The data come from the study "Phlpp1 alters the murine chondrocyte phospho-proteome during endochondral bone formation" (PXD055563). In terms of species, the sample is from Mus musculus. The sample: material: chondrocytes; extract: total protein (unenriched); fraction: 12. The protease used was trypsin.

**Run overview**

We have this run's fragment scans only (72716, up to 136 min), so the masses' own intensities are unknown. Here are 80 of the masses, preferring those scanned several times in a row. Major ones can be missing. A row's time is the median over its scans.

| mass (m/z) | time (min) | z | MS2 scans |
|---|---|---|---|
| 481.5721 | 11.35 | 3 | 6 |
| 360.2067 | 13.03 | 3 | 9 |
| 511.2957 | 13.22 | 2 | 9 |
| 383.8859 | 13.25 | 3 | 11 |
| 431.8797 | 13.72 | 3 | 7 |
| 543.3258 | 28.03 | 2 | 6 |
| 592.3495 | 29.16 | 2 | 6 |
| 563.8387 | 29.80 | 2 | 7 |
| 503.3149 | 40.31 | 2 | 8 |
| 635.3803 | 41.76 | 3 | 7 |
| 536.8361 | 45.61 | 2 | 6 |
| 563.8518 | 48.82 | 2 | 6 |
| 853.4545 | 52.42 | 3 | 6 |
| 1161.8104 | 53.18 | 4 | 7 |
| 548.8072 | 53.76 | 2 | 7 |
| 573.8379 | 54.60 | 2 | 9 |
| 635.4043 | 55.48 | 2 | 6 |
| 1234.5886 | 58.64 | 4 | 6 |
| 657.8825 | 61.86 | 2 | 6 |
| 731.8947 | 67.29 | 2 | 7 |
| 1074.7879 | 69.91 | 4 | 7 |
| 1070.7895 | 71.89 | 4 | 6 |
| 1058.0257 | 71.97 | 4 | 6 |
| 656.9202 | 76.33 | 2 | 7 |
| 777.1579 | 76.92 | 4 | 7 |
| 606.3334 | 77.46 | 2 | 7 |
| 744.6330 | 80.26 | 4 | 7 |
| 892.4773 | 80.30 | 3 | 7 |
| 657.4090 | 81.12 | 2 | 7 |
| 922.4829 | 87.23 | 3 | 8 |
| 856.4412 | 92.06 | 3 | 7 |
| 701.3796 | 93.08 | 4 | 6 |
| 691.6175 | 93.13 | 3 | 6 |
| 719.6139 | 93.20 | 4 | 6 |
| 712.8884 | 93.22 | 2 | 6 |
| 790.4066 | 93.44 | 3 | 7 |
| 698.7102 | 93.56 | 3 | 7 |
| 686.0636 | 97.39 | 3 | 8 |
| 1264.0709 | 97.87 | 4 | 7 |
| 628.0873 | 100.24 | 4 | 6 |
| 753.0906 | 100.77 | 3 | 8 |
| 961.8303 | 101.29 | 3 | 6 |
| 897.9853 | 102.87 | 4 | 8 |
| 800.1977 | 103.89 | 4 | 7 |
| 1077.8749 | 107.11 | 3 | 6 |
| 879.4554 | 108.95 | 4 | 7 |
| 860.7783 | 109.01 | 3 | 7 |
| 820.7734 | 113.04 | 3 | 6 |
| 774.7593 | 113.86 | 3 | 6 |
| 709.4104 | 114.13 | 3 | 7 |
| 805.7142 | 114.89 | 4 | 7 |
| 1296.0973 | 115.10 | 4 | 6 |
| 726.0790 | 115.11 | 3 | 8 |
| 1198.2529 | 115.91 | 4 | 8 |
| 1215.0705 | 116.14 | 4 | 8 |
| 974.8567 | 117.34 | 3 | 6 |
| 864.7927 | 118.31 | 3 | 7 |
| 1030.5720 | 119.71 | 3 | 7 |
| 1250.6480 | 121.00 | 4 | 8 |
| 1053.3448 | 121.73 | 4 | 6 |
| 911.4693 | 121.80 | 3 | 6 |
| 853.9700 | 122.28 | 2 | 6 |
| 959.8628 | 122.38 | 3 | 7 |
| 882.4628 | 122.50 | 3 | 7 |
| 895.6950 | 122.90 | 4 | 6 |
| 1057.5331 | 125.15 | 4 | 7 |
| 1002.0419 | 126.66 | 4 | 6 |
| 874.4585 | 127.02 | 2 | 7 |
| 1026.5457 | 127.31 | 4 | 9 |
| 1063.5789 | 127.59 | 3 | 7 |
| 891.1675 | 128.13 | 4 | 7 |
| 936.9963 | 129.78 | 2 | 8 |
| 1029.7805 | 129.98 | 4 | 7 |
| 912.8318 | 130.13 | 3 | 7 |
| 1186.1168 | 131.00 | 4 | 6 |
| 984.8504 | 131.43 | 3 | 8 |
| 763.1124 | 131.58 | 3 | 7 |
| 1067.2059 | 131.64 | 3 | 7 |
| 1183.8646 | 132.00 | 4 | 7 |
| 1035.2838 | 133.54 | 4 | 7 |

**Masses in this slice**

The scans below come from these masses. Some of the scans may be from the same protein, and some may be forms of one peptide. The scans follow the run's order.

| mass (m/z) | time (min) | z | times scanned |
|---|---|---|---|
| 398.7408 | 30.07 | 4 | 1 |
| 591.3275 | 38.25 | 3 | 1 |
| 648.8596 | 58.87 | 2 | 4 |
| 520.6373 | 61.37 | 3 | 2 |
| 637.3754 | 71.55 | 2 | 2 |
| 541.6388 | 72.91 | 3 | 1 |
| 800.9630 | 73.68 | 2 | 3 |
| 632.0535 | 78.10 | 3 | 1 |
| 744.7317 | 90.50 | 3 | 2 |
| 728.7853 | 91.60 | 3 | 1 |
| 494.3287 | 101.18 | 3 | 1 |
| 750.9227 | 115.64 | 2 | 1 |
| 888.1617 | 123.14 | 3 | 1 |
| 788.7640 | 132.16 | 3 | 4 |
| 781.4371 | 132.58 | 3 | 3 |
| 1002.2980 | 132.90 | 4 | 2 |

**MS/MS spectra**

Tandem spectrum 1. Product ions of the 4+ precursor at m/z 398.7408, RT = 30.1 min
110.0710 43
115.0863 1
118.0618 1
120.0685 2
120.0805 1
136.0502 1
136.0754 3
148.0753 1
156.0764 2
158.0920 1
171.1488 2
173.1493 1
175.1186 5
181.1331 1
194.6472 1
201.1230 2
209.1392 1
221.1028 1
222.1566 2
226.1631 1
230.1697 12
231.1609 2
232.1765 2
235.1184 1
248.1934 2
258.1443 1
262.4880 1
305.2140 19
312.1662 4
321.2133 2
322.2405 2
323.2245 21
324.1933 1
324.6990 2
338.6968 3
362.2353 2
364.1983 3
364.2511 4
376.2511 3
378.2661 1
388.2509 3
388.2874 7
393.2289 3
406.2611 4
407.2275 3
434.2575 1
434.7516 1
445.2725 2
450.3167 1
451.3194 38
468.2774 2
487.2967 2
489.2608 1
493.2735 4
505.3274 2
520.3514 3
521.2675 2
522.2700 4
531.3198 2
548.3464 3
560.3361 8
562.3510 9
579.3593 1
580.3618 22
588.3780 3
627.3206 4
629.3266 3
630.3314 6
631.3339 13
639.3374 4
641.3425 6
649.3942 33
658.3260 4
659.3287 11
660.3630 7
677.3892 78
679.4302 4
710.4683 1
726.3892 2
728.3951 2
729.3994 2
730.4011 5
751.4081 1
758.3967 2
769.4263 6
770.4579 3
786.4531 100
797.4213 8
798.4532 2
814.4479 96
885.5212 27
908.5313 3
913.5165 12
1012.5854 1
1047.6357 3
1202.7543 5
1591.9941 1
Proposed peptides:
1. [TMTpro]-RSEHVVEK[TMTpro] - near certain
Assignments:
y1: 451.3194
y1++: 226.1631
y2: 580.3618
y3: 679.4302
b1++: 231.1609
b2: 548.3464
b3: 677.3892
b4: 814.4479
b5: 913.5165
b6: 1012.5854
y2-H2O: 562.3510
b2-NH3: 531.3198
b3-NH3: 660.3630
b4-NH3: 797.4213
a2: 520.3514
a3: 649.3942
a4: 786.4531
a5: 885.5212
immonium H: 110.0710
cleaved tag: 305.2140

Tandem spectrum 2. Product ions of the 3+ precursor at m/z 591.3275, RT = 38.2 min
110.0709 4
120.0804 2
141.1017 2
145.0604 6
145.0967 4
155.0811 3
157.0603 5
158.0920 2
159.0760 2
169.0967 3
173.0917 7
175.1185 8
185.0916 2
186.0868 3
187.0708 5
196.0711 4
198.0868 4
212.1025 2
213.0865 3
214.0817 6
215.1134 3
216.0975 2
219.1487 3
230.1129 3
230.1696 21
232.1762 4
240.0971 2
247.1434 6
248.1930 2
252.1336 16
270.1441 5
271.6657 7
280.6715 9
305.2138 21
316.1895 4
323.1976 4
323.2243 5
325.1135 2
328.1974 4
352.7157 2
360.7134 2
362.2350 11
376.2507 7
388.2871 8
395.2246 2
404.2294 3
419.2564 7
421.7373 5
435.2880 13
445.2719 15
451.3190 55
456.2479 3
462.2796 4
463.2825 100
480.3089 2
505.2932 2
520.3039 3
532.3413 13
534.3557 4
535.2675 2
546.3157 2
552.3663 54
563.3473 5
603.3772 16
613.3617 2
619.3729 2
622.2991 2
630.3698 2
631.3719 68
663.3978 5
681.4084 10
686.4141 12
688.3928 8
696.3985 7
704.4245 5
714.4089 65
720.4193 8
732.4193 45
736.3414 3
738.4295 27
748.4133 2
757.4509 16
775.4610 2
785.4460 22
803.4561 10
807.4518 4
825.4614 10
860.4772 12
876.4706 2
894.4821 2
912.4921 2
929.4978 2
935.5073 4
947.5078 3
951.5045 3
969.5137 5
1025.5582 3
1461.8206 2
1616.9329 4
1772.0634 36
Proposed peptides:
1. [TMTpro]-GTPATAGSSGETK[TMTpro] - near certain
Assignments:
y1: 451.3190
y2: 552.3663
y3: 681.4084
y4: 738.4295
y5: 825.4614
y6: 912.4921
y7: 969.5137
b1: 362.2350
b2: 463.2825
b4: 631.3719
b5: 732.4193
b6: 803.4561
b7: 860.4772
b8: 947.5078
y2-H2O: 534.3557
y3-H2O: 663.3978
y4-H2O: 720.4193
y4-H2O++: 360.7134
y5-H2O: 807.4518
y5-H2O++: 404.2294
y6-H2O: 894.4821
y7-H2O: 951.5045
b2-H2O: 445.2719
b4-H2O: 613.3617
b5-H2O: 714.4089
b6-H2O: 785.4460
b8-H2O: 929.4978
a2: 435.2880
a3: 532.3413
a4: 603.3772
a5: 704.4245
a6: 775.4610
internal-PA-CO: 141.1017
internal-GS: 145.0604
internal-AT-CO: 145.0967
internal-AT-H2O: 155.0811
internal-GE-CO: 159.0760
internal-PA: 169.0967
internal-AT: 173.0917
internal-GE: 187.0708
internal-AGS-H2O: 198.0868
internal-TAG-H2O: 212.1025
internal-AGS: 216.0975
internal-TAG: 230.1129
internal-TPA-H2O: 252.1336
internal-TPA: 270.1441
cleaved tag: 305.2138

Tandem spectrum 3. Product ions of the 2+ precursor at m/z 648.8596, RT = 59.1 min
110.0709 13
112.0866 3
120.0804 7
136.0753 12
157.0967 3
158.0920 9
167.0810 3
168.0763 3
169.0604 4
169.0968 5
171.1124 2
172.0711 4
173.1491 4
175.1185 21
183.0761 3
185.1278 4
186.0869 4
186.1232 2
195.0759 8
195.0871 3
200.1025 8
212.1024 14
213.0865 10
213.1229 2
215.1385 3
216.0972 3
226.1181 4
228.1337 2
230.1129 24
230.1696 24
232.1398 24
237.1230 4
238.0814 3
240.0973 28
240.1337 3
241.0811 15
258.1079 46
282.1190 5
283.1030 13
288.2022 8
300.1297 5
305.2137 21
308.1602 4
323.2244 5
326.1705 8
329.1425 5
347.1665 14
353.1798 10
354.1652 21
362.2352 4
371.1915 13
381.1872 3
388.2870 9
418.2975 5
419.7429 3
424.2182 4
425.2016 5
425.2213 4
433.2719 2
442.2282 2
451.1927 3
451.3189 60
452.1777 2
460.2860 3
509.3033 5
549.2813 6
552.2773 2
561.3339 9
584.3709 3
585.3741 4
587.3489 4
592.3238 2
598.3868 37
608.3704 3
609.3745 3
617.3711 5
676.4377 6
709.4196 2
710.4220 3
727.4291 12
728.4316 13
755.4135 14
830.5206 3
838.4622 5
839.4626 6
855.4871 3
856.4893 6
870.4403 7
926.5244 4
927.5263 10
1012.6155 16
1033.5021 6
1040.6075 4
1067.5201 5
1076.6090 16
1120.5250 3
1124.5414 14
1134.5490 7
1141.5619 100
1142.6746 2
Proposed peptides:
1. QEIAQEFK[TMTpro] - near certain
Assignments:
y1: 451.3189
y2: 598.3868
y3: 727.4291
y4: 855.4871
y5: 926.5244
b2: 258.1079
b3: 371.1915
b4: 442.2282
y3-H2O: 709.4196
y4-NH3: 838.4622
b2-H2O: 240.0973
b2-NH3: 241.0811
b3-H2O: 353.1798
b3-NH3: 354.1652
b4-H2O: 424.2182
b4-NH3: 425.2016
b5-H2O: 552.2773
a2: 230.1129
internal-AQE: 329.1425
immonium F: 120.0804
cleaved tag: 305.2137
y4-NH3 iso1: 839.4626

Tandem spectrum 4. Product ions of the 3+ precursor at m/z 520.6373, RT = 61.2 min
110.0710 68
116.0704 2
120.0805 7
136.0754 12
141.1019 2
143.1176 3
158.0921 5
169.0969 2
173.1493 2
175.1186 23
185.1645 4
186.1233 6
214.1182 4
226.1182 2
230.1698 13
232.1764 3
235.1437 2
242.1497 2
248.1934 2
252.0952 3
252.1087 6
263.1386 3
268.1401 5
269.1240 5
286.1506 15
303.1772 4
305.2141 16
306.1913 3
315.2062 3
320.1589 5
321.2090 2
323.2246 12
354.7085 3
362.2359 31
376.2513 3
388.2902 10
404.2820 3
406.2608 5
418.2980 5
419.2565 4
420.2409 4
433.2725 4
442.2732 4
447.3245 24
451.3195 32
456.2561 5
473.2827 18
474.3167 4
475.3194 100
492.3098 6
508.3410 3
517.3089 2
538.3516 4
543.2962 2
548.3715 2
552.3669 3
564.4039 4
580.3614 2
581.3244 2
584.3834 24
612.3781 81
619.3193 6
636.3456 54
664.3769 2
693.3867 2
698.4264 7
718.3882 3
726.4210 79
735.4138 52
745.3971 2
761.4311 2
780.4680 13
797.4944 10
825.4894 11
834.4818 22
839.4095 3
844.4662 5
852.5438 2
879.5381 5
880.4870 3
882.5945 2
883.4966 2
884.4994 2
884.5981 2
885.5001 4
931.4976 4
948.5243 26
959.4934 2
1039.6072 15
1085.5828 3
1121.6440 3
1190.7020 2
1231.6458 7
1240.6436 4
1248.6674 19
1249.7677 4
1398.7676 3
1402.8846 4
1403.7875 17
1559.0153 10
Proposed peptides:
1. [TMTpro]-GLHNVVYGIQR - near certain
Assignments:
y1: 175.1186
y2: 303.1772
y4: 473.2827
y5: 636.3456
y6: 735.4138
y7: 834.4818
y8: 948.5243
y9: 1085.5828
y9++: 543.2962
b1: 362.2359
b2: 475.3194
b3: 612.3781
b4: 726.4210
b5: 825.4894
y1-NH3: 158.0921
y2-NH3: 286.1506
y4-NH3: 456.2561
y5-NH3: 619.3193
y6-NH3: 718.3882
y8-NH3: 931.4976
b4-H2O++: 354.7085
a2: 447.3245
a3: 584.3834
a4: 698.4264
a5: 797.4944
internal-NV-CO: 186.1233
internal-NV: 214.1182
internal-VY-CO: 235.1437
internal-IQ: 242.1497
internal-HN: 252.1087
internal-VY: 263.1386
internal-VYG: 320.1589
immonium H: 110.0710
immonium Y: 136.0754
cleaved tag: 305.2141

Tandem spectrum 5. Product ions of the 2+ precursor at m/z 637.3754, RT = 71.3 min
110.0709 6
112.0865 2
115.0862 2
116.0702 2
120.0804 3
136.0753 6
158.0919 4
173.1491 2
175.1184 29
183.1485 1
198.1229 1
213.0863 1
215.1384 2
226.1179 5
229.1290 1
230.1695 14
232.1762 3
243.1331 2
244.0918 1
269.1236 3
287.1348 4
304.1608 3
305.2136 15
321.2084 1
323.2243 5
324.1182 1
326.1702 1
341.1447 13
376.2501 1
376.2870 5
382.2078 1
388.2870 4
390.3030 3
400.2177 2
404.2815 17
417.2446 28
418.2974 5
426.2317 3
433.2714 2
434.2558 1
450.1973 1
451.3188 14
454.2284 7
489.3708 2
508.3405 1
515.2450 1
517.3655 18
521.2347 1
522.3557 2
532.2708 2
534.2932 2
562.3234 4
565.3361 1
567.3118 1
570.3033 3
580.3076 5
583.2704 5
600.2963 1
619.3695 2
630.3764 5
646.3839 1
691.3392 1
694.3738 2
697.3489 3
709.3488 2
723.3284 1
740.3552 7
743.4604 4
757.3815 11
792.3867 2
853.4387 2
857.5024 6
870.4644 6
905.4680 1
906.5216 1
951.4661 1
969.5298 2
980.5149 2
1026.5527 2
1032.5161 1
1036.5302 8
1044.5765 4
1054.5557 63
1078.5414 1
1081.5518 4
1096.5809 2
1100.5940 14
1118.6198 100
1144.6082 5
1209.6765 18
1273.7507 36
Proposed peptides:
1. [TMTpro]-VLPQDLER - near certain
Assignments:
y1: 175.1184
y2: 304.1608
y3: 417.2446
y4: 532.2708
y6: 757.3815
y7: 870.4644
b1: 404.2815
b2: 517.3655
b5: 857.5024
y1-NH3: 158.0919
y2-NH3: 287.1348
y3-NH3: 400.2177
y4-NH3: 515.2450
y6-NH3: 740.3552
y7-NH3: 853.4387
a1: 376.2870
a2: 489.3708
internal-PQD: 341.1447
internal-LPQD: 454.2284
internal-PQDLE: 583.2704
immonium R-NH3: 112.0865
cleaved tag: 305.2136

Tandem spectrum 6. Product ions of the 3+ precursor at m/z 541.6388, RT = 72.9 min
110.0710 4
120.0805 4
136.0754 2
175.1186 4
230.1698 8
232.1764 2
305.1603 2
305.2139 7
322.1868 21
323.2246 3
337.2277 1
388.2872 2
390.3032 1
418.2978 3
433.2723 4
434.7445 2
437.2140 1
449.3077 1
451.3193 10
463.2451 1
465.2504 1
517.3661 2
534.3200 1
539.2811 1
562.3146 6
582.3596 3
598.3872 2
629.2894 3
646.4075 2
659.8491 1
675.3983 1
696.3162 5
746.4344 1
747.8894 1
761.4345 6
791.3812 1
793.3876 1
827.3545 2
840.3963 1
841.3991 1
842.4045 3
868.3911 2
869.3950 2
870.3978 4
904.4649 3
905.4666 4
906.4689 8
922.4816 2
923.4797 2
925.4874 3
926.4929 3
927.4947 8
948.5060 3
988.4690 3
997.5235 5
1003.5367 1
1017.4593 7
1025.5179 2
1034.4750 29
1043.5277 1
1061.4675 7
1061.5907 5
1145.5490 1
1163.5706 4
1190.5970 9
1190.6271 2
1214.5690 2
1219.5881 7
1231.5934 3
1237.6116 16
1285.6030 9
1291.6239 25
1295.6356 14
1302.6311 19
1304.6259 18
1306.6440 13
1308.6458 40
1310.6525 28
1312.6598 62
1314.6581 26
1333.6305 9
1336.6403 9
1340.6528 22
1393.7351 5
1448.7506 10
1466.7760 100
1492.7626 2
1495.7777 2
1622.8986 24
Proposed peptides:
1. [TMTpro]-QEIAQEFK[TMTpro] with a sodium ion in place of a proton (+21.982 Da); the site is not settled - toss-up
Assignments:
y1: 451.3193
y2: 598.3872
y5: 948.5060
y6: 1061.5907
y7: 1190.6271
b1: 433.2723
b2: 562.3146
b3: 675.3983
b4: 746.4344
b6: 1025.5179
a2: 534.3200
a6: 997.5235
precursor: 1622.8986
immonium F: 120.0805
cleaved tag: 305.2139

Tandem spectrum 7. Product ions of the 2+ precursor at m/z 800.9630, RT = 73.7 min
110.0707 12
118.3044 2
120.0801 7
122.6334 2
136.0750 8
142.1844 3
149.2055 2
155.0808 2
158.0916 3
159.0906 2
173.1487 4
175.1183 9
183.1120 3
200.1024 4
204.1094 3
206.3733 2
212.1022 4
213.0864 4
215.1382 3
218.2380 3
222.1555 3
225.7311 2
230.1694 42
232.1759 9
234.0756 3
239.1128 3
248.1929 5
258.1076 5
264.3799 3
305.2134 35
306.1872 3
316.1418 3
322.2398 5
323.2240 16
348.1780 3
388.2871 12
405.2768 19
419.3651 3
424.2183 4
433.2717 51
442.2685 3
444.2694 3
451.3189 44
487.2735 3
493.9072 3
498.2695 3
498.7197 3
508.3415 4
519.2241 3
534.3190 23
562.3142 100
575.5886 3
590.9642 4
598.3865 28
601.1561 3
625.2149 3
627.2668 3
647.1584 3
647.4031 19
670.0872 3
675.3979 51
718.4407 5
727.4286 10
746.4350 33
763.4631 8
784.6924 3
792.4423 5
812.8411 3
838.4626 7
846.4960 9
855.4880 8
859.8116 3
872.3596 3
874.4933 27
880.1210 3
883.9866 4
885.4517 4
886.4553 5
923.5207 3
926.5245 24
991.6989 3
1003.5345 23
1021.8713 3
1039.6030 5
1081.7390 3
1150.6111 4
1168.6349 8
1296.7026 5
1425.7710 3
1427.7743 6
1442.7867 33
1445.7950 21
Compared with scan 3, the neutral mass is about 304.21 Da heavier. The peaks in common include that scan's y1, y2, y3, y4 and y5. Moved by the same mass: scan 3's b2 to 562.3142, b3 to 675.3979, b4 to 746.4350.
Proposed peptides:
1. [TMTpro]-QEIAQEFK[TMTpro] - near certain
Assignments:
y1: 451.3189
y2: 598.3865
y3: 727.4286
y4: 855.4880
y5: 926.5245
y6: 1039.6030
b1: 433.2717
b2: 562.3142
b3: 675.3979
b4: 746.4350
b5: 874.4933
b6: 1003.5345
b7: 1150.6111
y4-NH3: 838.4626
a1: 405.2768
a2: 534.3190
a3: 647.4031
a4: 718.4407
a5: 846.4960
precursor-NH3++: 792.4423
internal-AQ: 200.1024
internal-QE: 258.1076
immonium F: 120.0801
cleaved tag: 305.2134

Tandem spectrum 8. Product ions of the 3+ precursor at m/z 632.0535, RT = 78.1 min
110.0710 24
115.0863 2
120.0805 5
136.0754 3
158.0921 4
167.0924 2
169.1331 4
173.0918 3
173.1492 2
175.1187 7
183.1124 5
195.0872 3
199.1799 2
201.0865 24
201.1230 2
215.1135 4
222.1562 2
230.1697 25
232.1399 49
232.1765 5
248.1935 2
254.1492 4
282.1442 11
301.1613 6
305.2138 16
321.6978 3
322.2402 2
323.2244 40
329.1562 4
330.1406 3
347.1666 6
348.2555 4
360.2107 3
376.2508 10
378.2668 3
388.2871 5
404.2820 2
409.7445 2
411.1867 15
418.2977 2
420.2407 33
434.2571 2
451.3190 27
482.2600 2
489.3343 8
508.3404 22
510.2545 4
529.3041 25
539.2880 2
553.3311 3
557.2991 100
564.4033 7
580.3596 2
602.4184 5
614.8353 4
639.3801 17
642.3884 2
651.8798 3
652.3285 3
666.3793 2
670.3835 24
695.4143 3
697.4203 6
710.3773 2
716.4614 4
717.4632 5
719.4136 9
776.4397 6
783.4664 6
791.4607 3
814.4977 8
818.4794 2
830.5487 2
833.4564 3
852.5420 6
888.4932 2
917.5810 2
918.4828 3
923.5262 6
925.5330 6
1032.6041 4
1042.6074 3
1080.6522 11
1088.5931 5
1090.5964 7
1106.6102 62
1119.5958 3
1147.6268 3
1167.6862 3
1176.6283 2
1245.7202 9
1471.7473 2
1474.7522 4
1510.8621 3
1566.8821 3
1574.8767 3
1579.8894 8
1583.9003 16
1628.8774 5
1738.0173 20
Proposed peptides:
1. [TMTpro]-K[TMTpro]DLDSYLK[TMTpro] - very likely
Assignments:
y1: 451.3190
y2: 564.4033
y4: 814.4977
y6: 1042.6074
b2: 852.5420
b4: 1080.6522
b5: 1167.6862
immonium Y: 136.0754
cleaved tag: 305.2138

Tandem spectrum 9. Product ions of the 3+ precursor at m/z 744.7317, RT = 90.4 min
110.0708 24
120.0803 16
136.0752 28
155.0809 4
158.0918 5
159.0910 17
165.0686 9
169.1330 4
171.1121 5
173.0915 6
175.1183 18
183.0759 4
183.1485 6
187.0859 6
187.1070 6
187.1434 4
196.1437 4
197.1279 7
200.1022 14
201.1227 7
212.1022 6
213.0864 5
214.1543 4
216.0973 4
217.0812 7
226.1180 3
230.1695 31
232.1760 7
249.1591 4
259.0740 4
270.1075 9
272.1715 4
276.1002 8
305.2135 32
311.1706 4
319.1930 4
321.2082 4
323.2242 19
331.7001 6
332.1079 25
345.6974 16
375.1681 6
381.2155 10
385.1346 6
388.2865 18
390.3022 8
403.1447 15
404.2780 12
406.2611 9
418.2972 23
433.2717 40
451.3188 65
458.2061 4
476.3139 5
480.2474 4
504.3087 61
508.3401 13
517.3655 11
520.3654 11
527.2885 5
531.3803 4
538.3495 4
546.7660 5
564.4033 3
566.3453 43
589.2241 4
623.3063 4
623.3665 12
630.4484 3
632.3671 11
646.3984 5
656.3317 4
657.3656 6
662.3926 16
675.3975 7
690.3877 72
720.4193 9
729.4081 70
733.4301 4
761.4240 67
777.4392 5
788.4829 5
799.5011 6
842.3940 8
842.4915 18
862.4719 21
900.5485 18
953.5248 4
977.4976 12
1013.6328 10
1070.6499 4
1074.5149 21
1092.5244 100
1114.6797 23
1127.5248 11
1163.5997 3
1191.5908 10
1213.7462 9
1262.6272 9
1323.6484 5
Proposed peptides:
1. [TMTpro]-QAWATDDVAQIYDK[TMTpro] - near certain
Assignments:
y1: 451.3188
y2: 566.3453
y3: 729.4081
y4: 842.4915
b1: 433.2717
b2: 504.3087
b3: 690.3877
b4: 761.4240
b5: 862.4719
b6: 977.4976
b7: 1092.5244
b8: 1191.5908
b9: 1262.6272
y5-NH3: 953.5248
b7-H2O: 1074.5149
a2: 476.3139
a3: 662.3926
a4: 733.4301
a8: 1163.5997
internal-AT-H2O: 155.0809
internal-VA: 171.1121
internal-AT: 173.0915
internal-AQ: 200.1022
internal-TD: 217.0812
internal-TDD: 332.1079
internal-ATDD: 403.1447
immonium Y: 136.0752
immonium W: 159.0910
cleaved tag: 305.2135

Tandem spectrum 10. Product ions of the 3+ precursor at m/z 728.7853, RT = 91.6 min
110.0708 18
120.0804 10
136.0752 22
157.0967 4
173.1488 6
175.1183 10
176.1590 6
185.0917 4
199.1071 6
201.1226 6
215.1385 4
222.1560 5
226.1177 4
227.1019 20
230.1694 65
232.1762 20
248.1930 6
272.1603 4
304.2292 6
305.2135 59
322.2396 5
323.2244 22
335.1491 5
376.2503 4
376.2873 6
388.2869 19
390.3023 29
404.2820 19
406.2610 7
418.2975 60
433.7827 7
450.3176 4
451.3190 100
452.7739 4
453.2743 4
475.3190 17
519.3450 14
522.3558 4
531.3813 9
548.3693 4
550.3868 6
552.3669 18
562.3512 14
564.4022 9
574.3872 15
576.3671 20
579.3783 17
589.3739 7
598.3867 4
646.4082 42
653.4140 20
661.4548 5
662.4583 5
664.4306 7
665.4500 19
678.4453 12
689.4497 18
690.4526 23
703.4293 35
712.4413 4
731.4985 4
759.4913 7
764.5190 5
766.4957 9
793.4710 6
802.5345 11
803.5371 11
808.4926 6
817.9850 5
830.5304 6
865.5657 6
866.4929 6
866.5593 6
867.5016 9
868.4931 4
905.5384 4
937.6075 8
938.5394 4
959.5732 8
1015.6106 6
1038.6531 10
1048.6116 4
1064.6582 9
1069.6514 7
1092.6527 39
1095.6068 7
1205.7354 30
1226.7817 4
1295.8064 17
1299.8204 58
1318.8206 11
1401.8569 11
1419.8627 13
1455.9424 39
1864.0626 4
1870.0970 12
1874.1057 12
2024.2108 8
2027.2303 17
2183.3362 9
Proposed peptides:
1. [TMTpro]-LLDIAEK[TMTpro]ENVK[TMTpro] - near certain
Assignments:
y1: 451.3190
y2: 550.3868
y3: 664.4306
y4: 793.4710
b1: 418.2975
b2: 531.3813
b3: 646.4082
b4: 759.4913
b5: 830.5304
b6: 959.5732
b9++: 817.9850
a1: 390.3023
a4: 731.4985
a5: 802.5345
cleaved tag: 305.2135
Likely interfering peptide: [TMTpro]-VAVEYLDPSPEVQK[TMTpro]/3 at m/z 728.08, with b2 475.3190, b3 574.3872, y2 579.3783, y3 678.4453, b4 703.4293, b5 866.4929

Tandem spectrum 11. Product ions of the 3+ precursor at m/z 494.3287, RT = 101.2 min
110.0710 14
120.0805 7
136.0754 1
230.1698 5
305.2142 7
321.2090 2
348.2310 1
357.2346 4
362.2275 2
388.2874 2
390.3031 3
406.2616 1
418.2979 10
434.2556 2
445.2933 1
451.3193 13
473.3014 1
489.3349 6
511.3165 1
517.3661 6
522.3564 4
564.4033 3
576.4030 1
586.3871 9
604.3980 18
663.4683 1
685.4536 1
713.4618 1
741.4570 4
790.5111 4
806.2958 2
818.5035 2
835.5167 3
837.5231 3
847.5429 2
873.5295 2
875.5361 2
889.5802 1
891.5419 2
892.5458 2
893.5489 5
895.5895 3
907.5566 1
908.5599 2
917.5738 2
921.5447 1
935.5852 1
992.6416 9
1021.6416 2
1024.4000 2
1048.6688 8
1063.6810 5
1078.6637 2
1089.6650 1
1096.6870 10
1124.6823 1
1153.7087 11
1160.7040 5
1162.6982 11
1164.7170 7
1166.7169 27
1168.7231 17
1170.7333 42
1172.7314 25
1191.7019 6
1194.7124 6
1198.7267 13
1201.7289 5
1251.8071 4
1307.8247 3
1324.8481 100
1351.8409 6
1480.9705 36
Proposed peptides:
1. [TMTpro]-IAPLFLAK[TMTpro] - very likely
Assignments:
y1: 451.3193
y2: 522.3564
y5: 895.5895
y6: 992.6416
y7: 1063.6810
b1: 418.2979
b2: 489.3349
b3: 586.3871
a1: 390.3031
precursor: 1480.9705
immonium F: 120.0805
cleaved tag: 305.2142

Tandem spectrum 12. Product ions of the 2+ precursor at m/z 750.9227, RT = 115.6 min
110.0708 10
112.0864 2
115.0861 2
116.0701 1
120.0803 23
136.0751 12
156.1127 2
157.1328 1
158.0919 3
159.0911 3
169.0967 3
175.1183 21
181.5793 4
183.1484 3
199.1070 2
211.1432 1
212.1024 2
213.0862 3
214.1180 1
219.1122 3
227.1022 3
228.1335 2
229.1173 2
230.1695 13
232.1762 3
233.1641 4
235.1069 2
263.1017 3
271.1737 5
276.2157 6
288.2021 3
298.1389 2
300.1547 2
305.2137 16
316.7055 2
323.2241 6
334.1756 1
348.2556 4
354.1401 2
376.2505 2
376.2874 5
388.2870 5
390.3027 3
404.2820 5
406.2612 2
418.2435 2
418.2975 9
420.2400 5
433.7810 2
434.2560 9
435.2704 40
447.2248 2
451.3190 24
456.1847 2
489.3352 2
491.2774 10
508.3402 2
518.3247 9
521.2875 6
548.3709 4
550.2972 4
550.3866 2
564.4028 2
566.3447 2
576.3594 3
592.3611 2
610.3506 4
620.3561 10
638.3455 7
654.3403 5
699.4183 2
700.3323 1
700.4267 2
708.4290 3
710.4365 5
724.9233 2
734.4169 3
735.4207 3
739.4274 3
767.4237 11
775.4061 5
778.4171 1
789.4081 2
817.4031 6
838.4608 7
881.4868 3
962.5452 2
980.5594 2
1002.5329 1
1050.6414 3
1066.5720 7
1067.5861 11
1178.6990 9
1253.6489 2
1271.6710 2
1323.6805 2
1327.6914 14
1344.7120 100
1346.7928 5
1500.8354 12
Proposed peptides:
1. [TMTpro]-ESVFALDFLR - near certain
Assignments:
y1: 175.1183
y2: 288.2021
y3: 435.2704
y4: 550.2972
y6: 734.4169
y7: 881.4868
y8: 980.5594
y9: 1067.5861
b1: 434.2560
b2: 521.2875
b3: 620.3561
b4: 767.4237
b5: 838.4608
b7: 1066.5720
y1-NH3: 158.0919
y2-NH3: 271.1737
y3-NH3: 418.2435
y8-H2O: 962.5452
a1: 406.2612
a3: 592.3611
a4: 739.4274
precursor: 1500.8354
internal-ALD: 300.1547
internal-SVF: 334.1756
internal-FALD: 447.2248
immonium R-NH3: 112.0864
immonium F: 120.0803
cleaved tag: 305.2137

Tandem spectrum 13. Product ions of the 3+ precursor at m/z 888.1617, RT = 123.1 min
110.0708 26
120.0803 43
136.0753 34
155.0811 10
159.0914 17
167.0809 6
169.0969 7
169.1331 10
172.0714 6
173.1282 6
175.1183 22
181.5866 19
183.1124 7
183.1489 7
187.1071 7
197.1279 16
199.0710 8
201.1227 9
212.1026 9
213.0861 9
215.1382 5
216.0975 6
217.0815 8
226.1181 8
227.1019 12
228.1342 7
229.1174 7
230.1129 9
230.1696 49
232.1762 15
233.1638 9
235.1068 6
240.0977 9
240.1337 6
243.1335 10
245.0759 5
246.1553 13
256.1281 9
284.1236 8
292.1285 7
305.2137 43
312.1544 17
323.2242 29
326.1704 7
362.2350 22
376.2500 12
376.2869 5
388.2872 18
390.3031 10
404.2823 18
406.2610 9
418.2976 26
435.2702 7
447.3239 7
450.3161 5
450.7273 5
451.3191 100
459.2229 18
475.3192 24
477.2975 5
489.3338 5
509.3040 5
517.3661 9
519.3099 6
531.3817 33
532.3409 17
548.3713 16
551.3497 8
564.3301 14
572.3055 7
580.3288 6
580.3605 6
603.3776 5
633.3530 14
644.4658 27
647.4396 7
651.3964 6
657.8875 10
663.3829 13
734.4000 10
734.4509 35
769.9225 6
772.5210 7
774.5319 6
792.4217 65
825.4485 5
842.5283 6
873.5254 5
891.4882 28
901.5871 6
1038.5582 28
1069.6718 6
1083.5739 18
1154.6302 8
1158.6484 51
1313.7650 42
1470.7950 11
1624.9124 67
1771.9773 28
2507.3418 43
Proposed peptides:
1. [TMTpro]-GLGMEVFPVDFIYRPWK[TMTpro] - near certain
Assignments:
y1: 451.3191
y3: 734.4509
y7: 1313.7650
y10: 1624.9124
y11: 1771.9773
b1: 362.2350
b2: 475.3192
b3: 532.3409
b4: 663.3829
b5: 792.4217
b6: 891.4882
b7: 1038.5582
y4-NH3: 873.5254
a2: 447.3239
internal-PVD: 312.1544
internal-FPVD: 459.2229
internal-PVDFI: 572.3055
immonium F: 120.0803
immonium Y: 136.0753
immonium W: 159.0914
cleaved tag: 305.2137

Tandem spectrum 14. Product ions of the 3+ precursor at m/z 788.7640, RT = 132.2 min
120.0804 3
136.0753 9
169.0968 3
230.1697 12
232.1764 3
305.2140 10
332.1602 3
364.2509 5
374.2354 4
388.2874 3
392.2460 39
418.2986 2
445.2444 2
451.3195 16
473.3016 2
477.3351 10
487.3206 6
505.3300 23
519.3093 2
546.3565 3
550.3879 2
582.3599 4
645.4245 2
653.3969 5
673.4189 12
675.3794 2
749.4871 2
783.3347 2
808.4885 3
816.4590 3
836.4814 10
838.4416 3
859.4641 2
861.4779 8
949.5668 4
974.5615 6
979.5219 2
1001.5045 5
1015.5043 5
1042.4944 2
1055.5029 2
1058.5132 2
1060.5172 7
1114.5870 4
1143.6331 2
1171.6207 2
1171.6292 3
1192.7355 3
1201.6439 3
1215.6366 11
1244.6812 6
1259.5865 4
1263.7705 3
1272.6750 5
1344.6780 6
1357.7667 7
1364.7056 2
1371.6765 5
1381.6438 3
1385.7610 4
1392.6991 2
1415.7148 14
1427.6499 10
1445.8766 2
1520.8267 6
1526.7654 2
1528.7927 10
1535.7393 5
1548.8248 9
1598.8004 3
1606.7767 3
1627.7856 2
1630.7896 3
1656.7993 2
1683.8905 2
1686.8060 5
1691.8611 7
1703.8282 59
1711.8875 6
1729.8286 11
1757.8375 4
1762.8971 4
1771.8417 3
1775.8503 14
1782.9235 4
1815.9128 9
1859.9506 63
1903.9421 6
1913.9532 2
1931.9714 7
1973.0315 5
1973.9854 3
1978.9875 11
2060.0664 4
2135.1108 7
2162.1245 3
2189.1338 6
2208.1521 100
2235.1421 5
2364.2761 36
Proposed peptides:
1. [TMTpro]-SIPAYLAETLYYAMK[TMTpro], carrying a sodium ion in place of a proton (+21.982 Da) at an undetermined site - very likely
Assignments:
y1: 451.3195
y2: 582.3599
y3: 653.3969
y4: 816.4590
y5: 979.5219
y8: 1344.6780
y9: 1415.7148
y10: 1528.7927
y11: 1691.8611
y12: 1762.8971
y13: 1859.9506
y14: 1973.0315
b1: 392.2460
b2: 505.3300
b4: 673.4189
b5: 836.4814
b6: 949.5668
b8: 1171.6292
b9: 1272.6750
b10: 1385.7610
b11: 1548.8248
b12: 1711.8875
b13: 1782.9235
b14: 1913.9532
b2-H2O: 487.3206
a1: 364.2509
a2: 477.3351
a4: 645.4245
a5: 808.4885
a8: 1143.6331
a9: 1244.6812
a10: 1357.7667
a11: 1520.8267
a12: 1683.8905
precursor: 2364.2761
internal-PAY: 332.1602
internal-IPAY: 445.2444
immonium Y: 136.0753
cleaved tag: 305.2140

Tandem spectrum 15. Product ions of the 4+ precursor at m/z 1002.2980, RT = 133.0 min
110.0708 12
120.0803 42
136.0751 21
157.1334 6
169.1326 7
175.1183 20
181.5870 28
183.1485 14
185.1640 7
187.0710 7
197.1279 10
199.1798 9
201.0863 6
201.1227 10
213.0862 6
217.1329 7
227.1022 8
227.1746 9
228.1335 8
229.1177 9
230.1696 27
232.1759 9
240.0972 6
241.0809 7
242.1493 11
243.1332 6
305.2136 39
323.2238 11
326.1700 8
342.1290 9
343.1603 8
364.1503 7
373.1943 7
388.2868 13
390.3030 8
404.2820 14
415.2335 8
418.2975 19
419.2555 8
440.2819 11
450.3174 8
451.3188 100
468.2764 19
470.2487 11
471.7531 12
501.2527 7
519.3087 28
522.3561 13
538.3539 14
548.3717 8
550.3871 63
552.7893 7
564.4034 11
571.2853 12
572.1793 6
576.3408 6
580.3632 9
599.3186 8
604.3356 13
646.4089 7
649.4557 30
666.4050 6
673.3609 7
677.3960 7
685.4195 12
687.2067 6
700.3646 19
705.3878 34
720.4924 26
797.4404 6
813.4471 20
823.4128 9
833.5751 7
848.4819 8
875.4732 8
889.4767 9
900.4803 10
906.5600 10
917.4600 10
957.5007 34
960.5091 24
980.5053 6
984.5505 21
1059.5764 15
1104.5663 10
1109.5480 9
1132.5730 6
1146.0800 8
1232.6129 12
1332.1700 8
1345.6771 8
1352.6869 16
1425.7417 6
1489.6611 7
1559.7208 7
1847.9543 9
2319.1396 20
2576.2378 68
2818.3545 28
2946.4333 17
Proposed peptides:
1. [TMTpro]-YMTISGFQIEETIDRETSGNLEQLLLAVVK[TMTpro] - near certain
Assignments:
y1: 451.3188
y2: 550.3871
y3: 649.4557
y4: 720.4924
y5: 833.5751
b1: 468.2764
b2: 599.3186
b3: 700.3646
b4: 813.4471
b5: 900.4803
b6: 957.5007
b7: 1104.5663
b16++: 1109.5480
b17: 2319.1396
b21++: 1345.6771
a1: 440.2819
immonium F: 120.0803
immonium Y: 136.0751
cleaved tag: 305.2136

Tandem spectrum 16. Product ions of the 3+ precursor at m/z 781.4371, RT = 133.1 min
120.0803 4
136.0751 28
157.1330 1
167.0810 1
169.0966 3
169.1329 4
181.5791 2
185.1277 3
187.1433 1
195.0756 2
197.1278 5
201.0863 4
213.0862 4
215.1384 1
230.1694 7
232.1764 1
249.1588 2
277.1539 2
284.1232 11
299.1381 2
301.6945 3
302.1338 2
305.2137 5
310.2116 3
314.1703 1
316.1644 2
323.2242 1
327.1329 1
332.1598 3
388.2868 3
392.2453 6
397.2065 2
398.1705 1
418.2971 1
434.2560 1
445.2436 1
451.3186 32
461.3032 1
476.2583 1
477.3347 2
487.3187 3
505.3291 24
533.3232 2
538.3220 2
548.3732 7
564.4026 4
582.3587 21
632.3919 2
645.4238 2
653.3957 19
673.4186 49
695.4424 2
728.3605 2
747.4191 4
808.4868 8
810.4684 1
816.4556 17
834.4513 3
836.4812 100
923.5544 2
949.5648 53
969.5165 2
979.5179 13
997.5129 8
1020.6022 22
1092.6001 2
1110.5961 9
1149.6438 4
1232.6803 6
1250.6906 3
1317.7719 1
Relative to scan 14, this peptide measures about 21.98 Da lighter. Recurring here: scan 14's b4, b5, b6, y1, y2, y3, y4 and y5. Shifted by that mass: that scan's b8 to 1149.6438, b9 to 1250.6906.
Proposed peptides:
1. [TMTpro]-SIPAYLAETLYYAMK[TMTpro] - near certain
Assignments:
y1: 451.3186
y2: 582.3587
y3: 653.3957
y4: 816.4556
y5: 979.5179
y6: 1092.6001
b1: 392.2453
b2: 505.3291
b4: 673.4186
b5: 836.4812
b6: 949.5648
b7: 1020.6022
b8: 1149.6438
b9: 1250.6906
b2-H2O: 487.3187
b9-H2O: 1232.6803
a2: 477.3347
a4: 645.4238
a5: 808.4868
internal-LA-CO: 157.1330
internal-PA: 169.0966
internal-LA: 185.1277
internal-TL-CO: 187.1433
internal-TL-H2O: 197.1278
internal-AE: 201.0863
internal-TL: 215.1384
internal-YL-CO: 249.1588
internal-YL: 277.1539
internal-AET-H2O: 284.1232
internal-YY-CO: 299.1381
internal-AET: 302.1338
internal-LAE: 314.1703
internal-YY: 327.1329
internal-PAY: 332.1598
internal-YYA: 398.1705
internal-IPAY: 445.2436
immonium Y: 136.0751
cleaved tag: 305.2137
Likely interfering peptide: [TMTpro]-EVVDSYLPVILDMIK[TMTpro]/3 at m/z 781.46, with b2 533.3232, y2 564.4026, b3 632.3919, y3 695.4424, b4 747.4191, y4 810.4684, b5 834.4513, y5 923.5544, b6 997.5129, b7 1110.5961

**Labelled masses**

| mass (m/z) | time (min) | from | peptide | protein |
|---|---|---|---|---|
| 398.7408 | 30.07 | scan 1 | [TMTpro]-RSEHVVEK[TMTpro] | Surf6 |
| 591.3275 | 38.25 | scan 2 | [TMTpro]-GTPATAGSSGETK[TMTpro] | Rfc4 |
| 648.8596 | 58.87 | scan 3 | QEIAQEFK[TMTpro] | Anxa5 |
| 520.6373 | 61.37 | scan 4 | [TMTpro]-GLHNVVYGIQR | Cnot1 |
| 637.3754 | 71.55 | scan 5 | [TMTpro]-VLPQDLER | Surf6 |
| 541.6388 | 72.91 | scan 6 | [TMTpro]-QEIAQEFK[TMTpro] and a sodium ion in place of a proton (+21.982 Da), position not fixed by the fragments (only a guess) | Anxa5, if the peptide is right |
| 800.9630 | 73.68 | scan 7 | [TMTpro]-QEIAQEFK[TMTpro] | Anxa5 |
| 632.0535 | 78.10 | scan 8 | [TMTpro]-K[TMTpro]DLDSYLK[TMTpro] | Cnot1 |
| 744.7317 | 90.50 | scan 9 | [TMTpro]-QAWATDDVAQIYDK[TMTpro] | Cnot1 |
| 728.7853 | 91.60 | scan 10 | [TMTpro]-LLDIAEK[TMTpro]ENVK[TMTpro] | Rfc4 |
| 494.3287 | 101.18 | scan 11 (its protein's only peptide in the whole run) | [TMTpro]-IAPLFLAK[TMTpro] | Atad5 (rests on one peptide) |
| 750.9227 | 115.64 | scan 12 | [TMTpro]-ESVFALDFLR | Surf6 |
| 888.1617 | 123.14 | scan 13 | [TMTpro]-GLGMEVFPVDFIYRPWK[TMTpro] | Cnot1 |
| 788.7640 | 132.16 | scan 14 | [TMTpro]-SIPAYLAETLYYAMK[TMTpro] + a sodium ion in place of a proton (+21.982 Da) (site open) | Anxa5 |
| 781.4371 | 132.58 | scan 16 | [TMTpro]-SIPAYLAETLYYAMK[TMTpro] | Anxa5 |
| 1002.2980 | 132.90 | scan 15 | [TMTpro]-YMTISGFQIEETIDRETSGNLEQLLLAVVK[TMTpro] | Anxa5 |

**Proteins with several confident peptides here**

- Scans 1, 5 and 12: 3 peptides of Surfeit locus protein 6 (Surf6, P70279). These scans cover residues 107-116, 304-311 and 344-351 of its 355 residues.
- Scans 2 and 10: 2 peptides of Replication factor C subunit 4 (Rfc4, Q99J62). These scans cover residues 21-33 and 211-221 of its 364 residues.
- Scans 3, 7, 14, 15 and 16: 3 peptides of Annexin A5 (Anxa5, P48036). These scans cover residues 49-56, 211-240 and 244-258 of its 319 residues. Scan 6 may belong here too.
- Scans 4, 8, 9 and 13: 4 peptides of CCR4-NOT transcription complex subunit 1 (Cnot1, Q6ZQ08). These scans cover residues 373-400, 1600-1613 and 2177-2184 of its 2375 residues.